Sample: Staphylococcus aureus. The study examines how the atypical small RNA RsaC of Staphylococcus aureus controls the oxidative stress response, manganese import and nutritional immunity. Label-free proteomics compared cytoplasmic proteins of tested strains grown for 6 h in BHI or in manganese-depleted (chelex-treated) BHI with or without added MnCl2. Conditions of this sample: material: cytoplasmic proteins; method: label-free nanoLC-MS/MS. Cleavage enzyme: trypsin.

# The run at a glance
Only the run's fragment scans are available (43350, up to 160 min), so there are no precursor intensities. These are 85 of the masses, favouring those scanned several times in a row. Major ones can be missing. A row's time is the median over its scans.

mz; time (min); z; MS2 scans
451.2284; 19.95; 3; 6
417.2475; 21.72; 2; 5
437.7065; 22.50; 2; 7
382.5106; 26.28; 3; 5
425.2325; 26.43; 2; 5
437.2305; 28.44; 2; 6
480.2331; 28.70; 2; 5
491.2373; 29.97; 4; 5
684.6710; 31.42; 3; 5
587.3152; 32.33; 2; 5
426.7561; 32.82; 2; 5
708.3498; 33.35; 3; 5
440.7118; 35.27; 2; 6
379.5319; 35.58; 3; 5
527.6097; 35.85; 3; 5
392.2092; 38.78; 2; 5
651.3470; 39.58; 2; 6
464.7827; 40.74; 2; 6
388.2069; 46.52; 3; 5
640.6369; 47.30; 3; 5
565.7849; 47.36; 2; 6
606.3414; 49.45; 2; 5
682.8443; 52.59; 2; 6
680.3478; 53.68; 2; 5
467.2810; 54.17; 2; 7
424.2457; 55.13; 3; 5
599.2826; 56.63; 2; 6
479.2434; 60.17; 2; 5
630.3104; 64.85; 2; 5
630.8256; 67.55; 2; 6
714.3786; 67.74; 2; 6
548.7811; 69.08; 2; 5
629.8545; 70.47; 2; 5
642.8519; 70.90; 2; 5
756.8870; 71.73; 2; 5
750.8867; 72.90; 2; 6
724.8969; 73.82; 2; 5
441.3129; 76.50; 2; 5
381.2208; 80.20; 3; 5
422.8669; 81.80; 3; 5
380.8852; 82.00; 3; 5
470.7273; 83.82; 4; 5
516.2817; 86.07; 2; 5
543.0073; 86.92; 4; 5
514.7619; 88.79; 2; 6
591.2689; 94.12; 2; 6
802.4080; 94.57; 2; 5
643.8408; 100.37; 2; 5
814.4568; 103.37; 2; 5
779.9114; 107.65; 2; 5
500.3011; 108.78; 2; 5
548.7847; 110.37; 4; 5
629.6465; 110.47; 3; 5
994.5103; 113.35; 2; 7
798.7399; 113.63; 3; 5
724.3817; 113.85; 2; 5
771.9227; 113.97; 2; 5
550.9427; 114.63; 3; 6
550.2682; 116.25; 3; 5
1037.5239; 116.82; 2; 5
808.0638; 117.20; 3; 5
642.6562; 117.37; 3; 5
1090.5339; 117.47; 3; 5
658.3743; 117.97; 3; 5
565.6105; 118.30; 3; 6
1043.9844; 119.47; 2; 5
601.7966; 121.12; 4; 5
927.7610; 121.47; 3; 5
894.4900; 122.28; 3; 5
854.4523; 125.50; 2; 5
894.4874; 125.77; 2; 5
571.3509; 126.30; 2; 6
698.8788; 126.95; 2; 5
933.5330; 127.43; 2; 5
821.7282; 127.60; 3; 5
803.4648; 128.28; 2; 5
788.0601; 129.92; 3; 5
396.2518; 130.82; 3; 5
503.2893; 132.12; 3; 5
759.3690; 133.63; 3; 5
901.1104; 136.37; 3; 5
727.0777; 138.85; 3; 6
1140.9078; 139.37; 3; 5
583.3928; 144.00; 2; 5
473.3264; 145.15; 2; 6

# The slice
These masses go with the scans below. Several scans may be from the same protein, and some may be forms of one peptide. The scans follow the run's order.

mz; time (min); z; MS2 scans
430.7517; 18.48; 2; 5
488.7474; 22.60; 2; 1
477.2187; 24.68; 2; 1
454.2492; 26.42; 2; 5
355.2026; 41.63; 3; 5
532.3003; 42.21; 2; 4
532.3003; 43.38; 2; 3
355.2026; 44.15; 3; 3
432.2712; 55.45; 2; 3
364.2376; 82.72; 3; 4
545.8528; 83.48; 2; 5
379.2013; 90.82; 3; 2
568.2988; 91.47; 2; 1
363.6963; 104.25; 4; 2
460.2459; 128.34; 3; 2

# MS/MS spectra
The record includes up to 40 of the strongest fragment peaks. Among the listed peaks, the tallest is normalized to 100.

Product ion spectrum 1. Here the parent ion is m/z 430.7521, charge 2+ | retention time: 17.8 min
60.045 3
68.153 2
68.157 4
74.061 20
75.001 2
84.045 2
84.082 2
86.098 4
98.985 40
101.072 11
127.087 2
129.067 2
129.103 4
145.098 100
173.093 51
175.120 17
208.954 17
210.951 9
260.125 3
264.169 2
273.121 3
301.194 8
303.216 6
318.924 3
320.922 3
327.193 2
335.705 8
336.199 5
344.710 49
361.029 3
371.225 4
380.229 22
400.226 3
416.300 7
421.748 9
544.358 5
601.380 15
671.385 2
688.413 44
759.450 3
What each peak is:
* 175.120 = y1
* 303.216 = y2
* 416.300 = y3
* 544.358 = y4
* 601.380 = y5
* 301.194 = y5(2+)
* 688.413 = y6
* 344.710 = y6(2+)
* 759.450 = y7
* 380.229 = y7(2+)
* 173.093 = b2
* 260.125 = b3
* 264.169 = y4-NH3(2+)
* 671.385 = y6-NH3
* 335.705 = y6-H2O(2+)
* 336.199 = y6-NH3(2+)
* 371.225 = y7-H2O(2+)
* 74.061 = a1
* 145.098 = a2
* 421.748 = parent-H2O(2+)
* 273.121 = internal-SGQ
* 60.045 = immonium S
* 84.045 = immonium Q-NH3
* 84.082 = immonium K-NH3
* 86.098 = immonium L/I
* 101.072 = immonium Q
Possible peptides:
1) TASGQLKR [confident, 99%]
Protein: Large ribosomal subunit protein bL35 (rpmI, P66275)

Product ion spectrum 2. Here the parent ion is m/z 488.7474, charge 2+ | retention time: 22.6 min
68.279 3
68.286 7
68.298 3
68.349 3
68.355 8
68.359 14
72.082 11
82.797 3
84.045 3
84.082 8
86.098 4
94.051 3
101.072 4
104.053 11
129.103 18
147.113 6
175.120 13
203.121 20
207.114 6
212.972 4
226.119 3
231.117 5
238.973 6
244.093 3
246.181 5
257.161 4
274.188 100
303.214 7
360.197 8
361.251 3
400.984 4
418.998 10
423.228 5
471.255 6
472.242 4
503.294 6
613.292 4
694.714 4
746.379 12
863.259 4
What each peak is:
* 175.120 = y1
* 303.214 = y2
* 503.294 = y4
* 746.379 = y6
* 423.228 = y7(2+)
* 231.117 = b2
* 203.121 = a2
* 72.082 = immonium V
* 84.045 = immonium E-H2O
* 84.082 = immonium K-NH3
* 104.053 = immonium M
Possible peptides:
1) MVNEAEKR [confident, 99%]
Protein: Putative transporter protein (garP_1, A0A8S1I569)

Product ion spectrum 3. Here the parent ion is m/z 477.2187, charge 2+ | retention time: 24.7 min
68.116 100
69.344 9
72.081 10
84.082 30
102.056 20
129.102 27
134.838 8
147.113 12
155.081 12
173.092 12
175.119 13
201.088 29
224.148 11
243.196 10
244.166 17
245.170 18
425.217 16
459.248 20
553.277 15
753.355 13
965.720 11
What each peak is:
* 175.119 = y1
* 425.217 = y3
* 553.277 = y4
* 753.355 = y6
* 201.088 = b2
* 102.056 = a1
* 173.092 = a2
Possible peptides:
1) EAAEQSYR [confident, 99%]
Protein: Ribosomal RNA small subunit methyltransferase E (TMSFP482_15000, A0A5S9EV80)

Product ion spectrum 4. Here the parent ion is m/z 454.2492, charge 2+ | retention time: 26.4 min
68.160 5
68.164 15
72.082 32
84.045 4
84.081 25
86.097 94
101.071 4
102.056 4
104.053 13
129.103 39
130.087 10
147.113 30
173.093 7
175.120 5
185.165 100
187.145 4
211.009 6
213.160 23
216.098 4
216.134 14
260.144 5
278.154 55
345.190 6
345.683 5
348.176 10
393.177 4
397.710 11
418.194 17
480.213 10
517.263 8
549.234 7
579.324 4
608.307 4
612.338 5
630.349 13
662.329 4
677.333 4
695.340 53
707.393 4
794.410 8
What each peak is:
* 147.113 = y1
* 278.154 = y2
* 393.177 = y3
* 480.213 = y4
* 608.307 = y5
* 695.340 = y6
* 348.176 = y6(2+)
* 794.410 = y7
* 397.710 = y7(2+)
* 213.160 = b2
* 630.349 = b6
* 129.103 = y1-H2O
* 130.087 = y1-NH3
* 260.144 = y2-H2O
* 677.333 = y6-H2O
* 612.338 = b6-H2O
* 185.165 = a2
* 216.134 = internal-SK
* 418.194 = internal-SKSD
* 72.082 = immonium V
* 84.081 = immonium K-NH3
* 86.097 = immonium L/I
* 104.053 = immonium M
Possible peptides:
1) LVSKSDMK [confident, 99%]
Protein: Large ribosomal subunit protein bL35 (rpmI, P66275)

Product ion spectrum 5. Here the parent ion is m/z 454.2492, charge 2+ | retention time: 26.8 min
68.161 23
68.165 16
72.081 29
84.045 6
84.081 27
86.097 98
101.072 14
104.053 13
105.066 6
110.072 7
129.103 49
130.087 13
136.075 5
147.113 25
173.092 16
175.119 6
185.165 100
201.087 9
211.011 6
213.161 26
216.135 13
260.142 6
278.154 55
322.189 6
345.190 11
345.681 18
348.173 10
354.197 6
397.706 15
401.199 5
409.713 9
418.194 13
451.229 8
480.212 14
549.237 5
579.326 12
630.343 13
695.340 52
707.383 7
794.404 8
The same precursor as scan 4 and at about the same time. Shared peaks include that scan's b6, y1, y2, y4, y6, y6(2+), y7 and y7(2+).
What each peak is:
* 147.113 = y1
* 278.154 = y2
* 480.212 = y4
* 695.340 = y6
* 348.173 = y6(2+)
* 794.404 = y7
* 397.706 = y7(2+)
* 213.161 = b2
* 630.343 = b6
* 129.103 = y1-H2O
* 130.087 = y1-NH3
* 260.142 = y2-H2O
* 185.165 = a2
* 216.135 = internal-SK
* 418.194 = internal-SKSD
* 72.081 = immonium V
* 84.081 = immonium K-NH3
* 86.097 = immonium L/I
* 104.053 = immonium M
Possible peptides:
1) LVSKSDMK [confident, 99%]
Protein: Large ribosomal subunit protein bL35 (rpmI, P66275)

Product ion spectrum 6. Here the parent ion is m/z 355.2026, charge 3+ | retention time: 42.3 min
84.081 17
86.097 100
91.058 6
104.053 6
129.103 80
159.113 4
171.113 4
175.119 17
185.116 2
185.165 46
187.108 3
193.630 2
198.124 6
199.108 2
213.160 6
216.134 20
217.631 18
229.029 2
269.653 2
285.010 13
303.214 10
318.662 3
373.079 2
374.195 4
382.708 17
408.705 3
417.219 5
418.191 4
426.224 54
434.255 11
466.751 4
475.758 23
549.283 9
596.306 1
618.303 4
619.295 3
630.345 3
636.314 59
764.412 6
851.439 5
Compared with scan 4, this peptide measures about 156.10 Da heavier. The peaks in common include that scan's b2 and b6. Shifted by that mass: that scan's y1 to 303.214 (y2 here), y2 to 434.255 (y3 here), y3 to 549.283 (y4 here), y4 to 636.314 (y5 here), y5 to 764.412 (y6 here).
What each peak is:
* 175.119 = y1
* 303.214 = y2
* 434.255 = y3
* 217.631 = y3(2+)
* 549.283 = y4
* 636.314 = y5
* 318.662 = y5(2+)
* 764.412 = y6
* 382.708 = y6(2+)
* 851.439 = y7
* 426.224 = y7(2+)
* 475.758 = y8(2+)
* 213.160 = b2
* 630.345 = b6
* 618.303 = y5-H2O
* 374.195 = y6-NH3(2+)
* 417.219 = y7-H2O(2+)
* 466.751 = y8-H2O(2+)
* 185.165 = a2
* 159.113 = internal-VS-CO
* 187.108 = internal-VS
* 198.124 = internal-SK-H2O
* 216.134 = internal-SK
* 418.191 = internal-SKSD
* 84.081 = immonium K-NH3
* 86.097 = immonium L/I
* 104.053 = immonium M
Possible peptides:
1) LVSKSDMKR [confident, 99%]
Protein: Large ribosomal subunit protein bL35 (rpmI, P66275)

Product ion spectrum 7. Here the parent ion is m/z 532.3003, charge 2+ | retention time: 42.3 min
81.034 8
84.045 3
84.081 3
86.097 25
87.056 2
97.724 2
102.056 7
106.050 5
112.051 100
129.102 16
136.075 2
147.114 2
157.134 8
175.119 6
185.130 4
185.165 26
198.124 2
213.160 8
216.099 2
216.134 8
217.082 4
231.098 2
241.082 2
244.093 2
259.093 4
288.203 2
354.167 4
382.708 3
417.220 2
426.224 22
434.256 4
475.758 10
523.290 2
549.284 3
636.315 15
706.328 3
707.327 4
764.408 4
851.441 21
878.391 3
The same neutral mass as scan 6, at another charge and at about the same time. The peaks in common include that scan's y3, y4, y5, y6, y6(2+), y7, y7(2+) and y8(2+).
What each peak is:
* 175.119 = y1
* 434.256 = y3
* 549.284 = y4
* 636.315 = y5
* 764.408 = y6
* 382.708 = y6(2+)
* 851.441 = y7
* 426.224 = y7(2+)
* 475.758 = y8(2+)
* 213.160 = b2
* 185.165 = a2
* 523.290 = parent-H2O(2+)
* 198.124 = internal-SK-H2O
* 216.134 = internal-SK
* 84.081 = immonium K-NH3
* 86.097 = immonium L/I
Possible peptides:
1) LVSKSDMKR [confident, 99%]
Protein: Large ribosomal subunit protein bL35 (rpmI, P66275)

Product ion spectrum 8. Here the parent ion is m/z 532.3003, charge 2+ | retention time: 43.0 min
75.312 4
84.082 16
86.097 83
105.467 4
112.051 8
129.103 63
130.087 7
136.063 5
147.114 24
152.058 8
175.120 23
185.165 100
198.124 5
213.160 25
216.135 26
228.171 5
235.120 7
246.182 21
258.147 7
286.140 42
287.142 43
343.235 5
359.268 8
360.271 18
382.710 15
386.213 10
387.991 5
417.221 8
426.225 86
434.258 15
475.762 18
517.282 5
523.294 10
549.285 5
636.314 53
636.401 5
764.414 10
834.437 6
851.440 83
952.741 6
Same precursor as scan 7. Shared peaks include scan 7's y3, y4, y5, y6, y6(2+), y7, y7(2+) and y8(2+).
What each peak is:
* 175.120 = y1
* 434.258 = y3
* 549.285 = y4
* 636.314 = y5
* 764.414 = y6
* 382.710 = y6(2+)
* 851.440 = y7
* 426.225 = y7(2+)
* 475.762 = y8(2+)
* 213.160 = b2
* 417.221 = y3-NH3
* 185.165 = a2
* 523.294 = parent-H2O(2+)
* 198.124 = internal-SK-H2O
* 216.135 = internal-SK
* 84.082 = immonium K-NH3
* 86.097 = immonium L/I
Possible peptides:
1) LVSKSDMKR [confident, 99%]
Protein: Large ribosomal subunit protein bL35 (rpmI, P66275)

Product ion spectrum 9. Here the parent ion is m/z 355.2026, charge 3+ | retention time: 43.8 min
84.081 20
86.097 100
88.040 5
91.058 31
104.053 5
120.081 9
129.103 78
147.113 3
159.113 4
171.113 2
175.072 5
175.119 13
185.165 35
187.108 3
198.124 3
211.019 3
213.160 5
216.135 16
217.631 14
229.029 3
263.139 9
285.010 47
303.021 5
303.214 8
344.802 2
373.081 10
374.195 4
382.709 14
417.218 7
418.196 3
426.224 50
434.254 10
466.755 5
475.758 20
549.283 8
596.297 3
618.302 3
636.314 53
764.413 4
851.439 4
Same precursor as scan 6. Shared peaks include scan 6's y3(2+), y4, y5, y6, y6(2+), y7, y7(2+) and y8(2+).
What each peak is:
* 175.119 = y1
* 303.214 = y2
* 434.254 = y3
* 217.631 = y3(2+)
* 549.283 = y4
* 636.314 = y5
* 764.413 = y6
* 382.709 = y6(2+)
* 851.439 = y7
* 426.224 = y7(2+)
* 475.758 = y8(2+)
* 213.160 = b2
* 618.302 = y5-H2O
* 374.195 = y6-NH3(2+)
* 417.218 = y7-H2O(2+)
* 466.755 = y8-H2O(2+)
* 185.165 = a2
* 159.113 = internal-VS-CO
* 187.108 = internal-VS
* 198.124 = internal-SK-H2O
* 216.135 = internal-SK
* 418.196 = internal-SKSD
* 84.081 = immonium K-NH3
* 86.097 = immonium L/I
* 88.040 = immonium D
* 104.053 = immonium M
Possible peptides:
1) LVSKSDMKR [confident, 99%]
Protein: Large ribosomal subunit protein bL35 (rpmI, P66275)

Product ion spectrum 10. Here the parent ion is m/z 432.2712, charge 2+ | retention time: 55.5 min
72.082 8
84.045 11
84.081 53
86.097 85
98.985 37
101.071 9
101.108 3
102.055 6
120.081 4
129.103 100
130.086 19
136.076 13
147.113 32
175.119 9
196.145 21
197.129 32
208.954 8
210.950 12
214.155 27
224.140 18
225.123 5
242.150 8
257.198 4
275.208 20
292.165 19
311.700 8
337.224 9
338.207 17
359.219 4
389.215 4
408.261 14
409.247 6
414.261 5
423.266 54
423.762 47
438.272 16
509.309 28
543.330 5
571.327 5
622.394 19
What each peak is:
* 147.113 = y1
* 275.208 = y2
* 438.272 = y3
* 509.309 = y4
* 622.394 = y5
* 311.700 = y5(2+)
* 242.150 = b2
* 359.219 = b6(2+)
* 129.103 = y1-H2O
* 130.086 = y1-NH3
* 257.198 = y2-H2O
* 224.140 = b2-H2O
* 225.123 = b2-NH3
* 337.224 = b3-H2O
* 338.207 = b3-NH3
* 408.261 = b4-H2O
* 409.247 = b4-NH3
* 571.327 = b5-H2O
* 101.071 = a1
* 214.155 = a2
* 423.266 = parent-H2O(2+)
* 423.762 = parent-NH3(2+)
* 292.165 = internal-YK
* 84.045 = immonium Q-NH3
* 84.081 = immonium K-NH3
* 86.097 = immonium L/I
* 101.108 = immonium K
* 136.076 = immonium Y
Possible peptides:
1) QLLAYKK [confident, 99%]
Protein: Large ribosomal subunit protein bL35 (rpmI, P66275)

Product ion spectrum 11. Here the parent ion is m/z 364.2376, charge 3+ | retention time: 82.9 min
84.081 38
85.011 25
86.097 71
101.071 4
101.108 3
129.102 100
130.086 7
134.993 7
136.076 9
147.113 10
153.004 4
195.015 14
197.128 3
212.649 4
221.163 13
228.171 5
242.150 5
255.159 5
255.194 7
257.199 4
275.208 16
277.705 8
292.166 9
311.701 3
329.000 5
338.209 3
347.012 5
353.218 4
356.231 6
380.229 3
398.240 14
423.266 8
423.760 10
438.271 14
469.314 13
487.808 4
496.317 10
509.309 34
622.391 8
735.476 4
Relative to scan 10, this peptide measures about 227.16 Da heavier. Recurring here: that scan's y1, y2, y3, y4, y5 and y5(2+). Shifted by that mass: that scan's b2 to 469.314 (b4 here).
What each peak is:
* 147.113 = y1
* 275.208 = y2
* 438.271 = y3
* 509.309 = y4
* 255.159 = y4(2+)
* 622.391 = y5
* 311.701 = y5(2+)
* 735.476 = y6
* 496.317 = y8(2+)
* 228.171 = b2
* 356.231 = b3
* 469.314 = b4
* 129.102 = y1-H2O
* 130.086 = y1-NH3
* 257.199 = y2-H2O
* 423.760 = y7-NH3(2+)
* 487.808 = y8-NH3(2+)
* 242.150 = internal-QL
* 292.166 = internal-YK
* 84.081 = immonium K-NH3
* 86.097 = immonium L/I
* 101.071 = immonium Q
* 101.108 = immonium K
* 136.076 = immonium Y
Possible peptides:
1) VKQLLAYKK [confident, 99%]
Protein: Large ribosomal subunit protein bL35 (rpmI, P66275)

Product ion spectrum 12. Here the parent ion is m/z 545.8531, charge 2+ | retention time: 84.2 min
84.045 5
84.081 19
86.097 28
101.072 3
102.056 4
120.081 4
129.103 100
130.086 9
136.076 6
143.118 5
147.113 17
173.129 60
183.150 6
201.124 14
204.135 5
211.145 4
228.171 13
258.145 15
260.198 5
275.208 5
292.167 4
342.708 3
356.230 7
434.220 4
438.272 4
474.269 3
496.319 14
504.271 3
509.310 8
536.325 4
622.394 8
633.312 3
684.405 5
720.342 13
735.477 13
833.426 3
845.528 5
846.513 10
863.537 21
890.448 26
The same neutral mass as scan 11, at another charge. The peaks in common include scan 11's b3, y1, y2, y3, y4, y5, y6 and y8(2+).
What each peak is:
* 147.113 = y1
* 275.208 = y2
* 438.272 = y3
* 509.310 = y4
* 622.394 = y5
* 735.477 = y6
* 863.537 = y7
* 496.319 = y8(2+)
* 228.171 = b2
* 356.230 = b3
* 129.103 = y1-H2O
* 130.086 = y1-NH3
* 846.513 = y7-NH3
* 211.145 = b2-NH3
* 84.045 = immonium Q-NH3
* 84.081 = immonium K-NH3
* 86.097 = immonium L/I
* 101.072 = immonium Q
* 136.076 = immonium Y
Possible peptides:
1) VKQLLAYKK [confident, 99%]
Protein: Large ribosomal subunit protein bL35 (rpmI, P66275)
Probably co-isolated: SLGLSEEDLK [z=2] - b2 201.124, b3 258.145, y2 260.198, y4 504.271, y5 633.312, y6 720.342, y7 833.426, y8 890.448

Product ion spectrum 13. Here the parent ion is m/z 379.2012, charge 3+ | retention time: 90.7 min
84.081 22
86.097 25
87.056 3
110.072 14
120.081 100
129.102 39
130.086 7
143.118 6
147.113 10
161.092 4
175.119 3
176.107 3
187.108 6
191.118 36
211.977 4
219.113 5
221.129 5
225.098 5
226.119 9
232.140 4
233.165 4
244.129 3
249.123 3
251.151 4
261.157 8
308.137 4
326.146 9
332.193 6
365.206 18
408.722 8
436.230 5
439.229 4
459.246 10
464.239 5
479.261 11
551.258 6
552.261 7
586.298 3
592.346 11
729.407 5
What each peak is:
* 147.113 = y1
* 261.157 = y2
* 332.193 = y3
* 479.261 = y4
* 592.346 = y5
* 729.407 = y6
* 365.206 = y6(2+)
* 408.722 = y7(2+)
* 459.246 = y8(2+)
* 219.113 = b2
* 129.102 = y1-H2O
* 130.086 = y1-NH3
* 244.129 = y2-NH3
* 191.118 = a2
* 221.129 = internal-FT-CO
* 225.098 = internal-SH
* 249.123 = internal-FT
* 251.151 = internal-HL
* 308.137 = internal-TSH-H2O
* 326.146 = internal-TSH
* 439.229 = internal-TSHL
* 84.081 = immonium K-NH3
* 86.097 = immonium L/I
* 87.056 = immonium N
* 110.072 = immonium H
* 120.081 = immonium F
Possible peptides:
1) AFTSHLFANK [confident, 99%]
Protein: Large ribosomal subunit protein bL35 (rpmI, P66275)

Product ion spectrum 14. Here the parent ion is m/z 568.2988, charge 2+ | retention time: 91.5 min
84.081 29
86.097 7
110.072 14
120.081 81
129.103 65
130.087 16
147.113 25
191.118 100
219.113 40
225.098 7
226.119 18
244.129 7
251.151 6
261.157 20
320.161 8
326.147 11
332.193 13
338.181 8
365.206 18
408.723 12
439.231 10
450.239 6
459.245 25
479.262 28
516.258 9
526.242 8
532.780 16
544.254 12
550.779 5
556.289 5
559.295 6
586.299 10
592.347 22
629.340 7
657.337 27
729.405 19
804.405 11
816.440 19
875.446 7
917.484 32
The same neutral mass as scan 13, in a different charge state. Shared peaks include scan 13's y2, y3, y4, y5, y6, y6(2+), y7(2+) and y8(2+).
What each peak is:
* 147.113 = y1
* 261.157 = y2
* 332.193 = y3
* 479.262 = y4
* 592.347 = y5
* 729.405 = y6
* 365.206 = y6(2+)
* 816.440 = y7
* 408.723 = y7(2+)
* 917.484 = y8
* 459.245 = y8(2+)
* 532.780 = y9(2+)
* 219.113 = b2
* 320.161 = b3
* 544.254 = b5
* 657.337 = b6
* 804.405 = b7
* 875.446 = b8
* 129.103 = y1-H2O
* 130.087 = y1-NH3
* 244.129 = y2-NH3
* 450.239 = y8-H2O(2+)
* 526.242 = b5-H2O
* 191.118 = a2
* 516.258 = a5
* 629.340 = a6
* 559.295 = parent-H2O(2+)
* 225.098 = internal-SH
* 251.151 = internal-HL
* 326.147 = internal-TSH
* 338.181 = internal-SHL
* 439.231 = internal-TSHL
* 84.081 = immonium K-NH3
* 86.097 = immonium L/I
* 110.072 = immonium H
* 120.081 = immonium F
Possible peptides:
1) AFTSHLFANK [confident, 99%]
Protein: Large ribosomal subunit protein bL35 (rpmI, P66275)

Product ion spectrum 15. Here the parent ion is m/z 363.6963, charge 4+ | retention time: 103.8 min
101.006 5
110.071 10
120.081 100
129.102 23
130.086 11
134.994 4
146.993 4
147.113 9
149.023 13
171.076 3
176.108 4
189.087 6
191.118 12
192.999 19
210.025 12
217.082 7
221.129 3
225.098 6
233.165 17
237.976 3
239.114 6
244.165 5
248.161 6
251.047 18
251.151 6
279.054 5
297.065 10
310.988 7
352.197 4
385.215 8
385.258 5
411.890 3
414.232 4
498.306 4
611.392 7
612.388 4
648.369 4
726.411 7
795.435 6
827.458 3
Relative to scan 14, the neutral mass is about 316.17 Da heavier. The peaks in common include scan 14's y1. Shifted by that mass: that scan's y3 to 648.369 (y6 here), y4 to 795.435 (y7 here).
What each peak is:
* 147.113 = y1
* 248.161 = y2
* 648.369 = y6
* 795.435 = y7
* 411.890 = y11(3+)
* 129.102 = y1-H2O
* 130.086 = y1-NH3
* 191.118 = a2
* 171.076 = internal-TS-H2O
* 189.087 = internal-TS
* 225.098 = internal-SH
* 251.151 = internal-HL
* 110.071 = immonium H
* 120.081 = immonium F
Possible peptides:
1) AFTSHLFANKSTK [fairly confident, 90%]
Protein: Large ribosomal subunit protein bL35 (rpmI, P66275)

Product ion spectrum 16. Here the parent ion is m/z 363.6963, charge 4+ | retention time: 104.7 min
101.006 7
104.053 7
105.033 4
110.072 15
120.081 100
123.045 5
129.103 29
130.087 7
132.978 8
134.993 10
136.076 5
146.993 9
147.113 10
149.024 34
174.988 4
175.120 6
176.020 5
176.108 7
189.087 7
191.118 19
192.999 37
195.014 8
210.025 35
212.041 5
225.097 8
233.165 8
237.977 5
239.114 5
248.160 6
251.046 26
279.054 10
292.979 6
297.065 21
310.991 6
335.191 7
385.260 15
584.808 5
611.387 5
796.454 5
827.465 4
What each peak is:
* 147.113 = y1
* 248.160 = y2
* 335.191 = y3
* 129.103 = y1-H2O
* 130.087 = y1-NH3
* 191.118 = a2
* 110.072 = immonium H
* 120.081 = immonium F
Possible peptides:
1) AFTSHLFANKSTK [fairly confident, 90%]
Protein: Large ribosomal subunit protein bL35 (rpmI, P66275)

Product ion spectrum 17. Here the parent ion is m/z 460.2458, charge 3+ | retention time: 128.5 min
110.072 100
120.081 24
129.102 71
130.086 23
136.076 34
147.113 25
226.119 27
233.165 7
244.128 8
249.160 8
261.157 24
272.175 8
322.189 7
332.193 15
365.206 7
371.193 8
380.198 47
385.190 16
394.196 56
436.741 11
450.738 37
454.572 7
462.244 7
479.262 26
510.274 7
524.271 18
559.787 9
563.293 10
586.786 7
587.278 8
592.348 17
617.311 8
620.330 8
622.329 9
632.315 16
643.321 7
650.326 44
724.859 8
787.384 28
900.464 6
Relative to scan 14, the neutral mass is about 243.13 Da heavier. The peaks in common include that scan's y1, y2, y3, y4, y5 and y6(2+). Shifted by that mass: scan 14's b2 to 462.244 (b4 here), b3 to 563.293 (b5 here), b5 to 787.384 (b7 here), b6 to 900.464 (b8 here).
What each peak is:
* 147.113 = y1
* 261.157 = y2
* 332.193 = y3
* 479.262 = y4
* 592.348 = y5
* 365.206 = y6(2+)
* 462.244 = b4
* 563.293 = b5
* 650.326 = b6
* 787.384 = b7
* 394.196 = b7(2+)
* 900.464 = b8
* 450.738 = b8(2+)
* 524.271 = b9(2+)
* 559.787 = b10(2+)
* 129.102 = y1-H2O
* 130.086 = y1-NH3
* 244.128 = y2-NH3
* 632.315 = b6-H2O
* 385.190 = b7-H2O(2+)
* 622.329 = a6
* 454.572 = parent-NH3(3+)
* 110.072 = immonium H
* 120.081 = immonium F
Possible peptides:
1) SRAFTSHLFANK [confident, 99%]
Protein: Large ribosomal subunit protein bL35 (rpmI, P66275)

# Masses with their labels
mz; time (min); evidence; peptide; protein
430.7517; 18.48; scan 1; TASGQLKR; rpmI
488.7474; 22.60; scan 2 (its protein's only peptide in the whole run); MVNEAEKR; Putative transporter protein (A0A8S1I569) (rests on one peptide)
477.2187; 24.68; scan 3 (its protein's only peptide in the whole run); EAAEQSYR; Ribosomal RNA small subunit methyltransferase E (A0A5S9EV80) (rests on one peptide)
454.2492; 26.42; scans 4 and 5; LVSKSDMK; rpmI
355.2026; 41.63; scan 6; LVSKSDMKR; rpmI
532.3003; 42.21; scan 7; LVSKSDMKR; rpmI
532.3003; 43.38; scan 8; LVSKSDMKR; rpmI
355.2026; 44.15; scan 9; LVSKSDMKR; rpmI
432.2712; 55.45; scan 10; QLLAYKK; rpmI
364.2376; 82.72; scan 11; VKQLLAYKK; rpmI
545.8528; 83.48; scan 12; VKQLLAYKK; rpmI
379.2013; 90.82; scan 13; AFTSHLFANK; rpmI
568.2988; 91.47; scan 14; AFTSHLFANK; rpmI
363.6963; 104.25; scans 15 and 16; AFTSHLFANKSTK; rpmI
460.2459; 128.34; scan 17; SRAFTSHLFANK; rpmI

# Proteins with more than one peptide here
- Scans 1, 4, 5, 6, 7, 8, 9, 10, 11, 12, 13, 14, 15, 16 and 17: 8 peptides of Large ribosomal subunit protein bL35 (rpmI, P66275). These scans cover residues 17-39 and 49-66 of its 66 residues.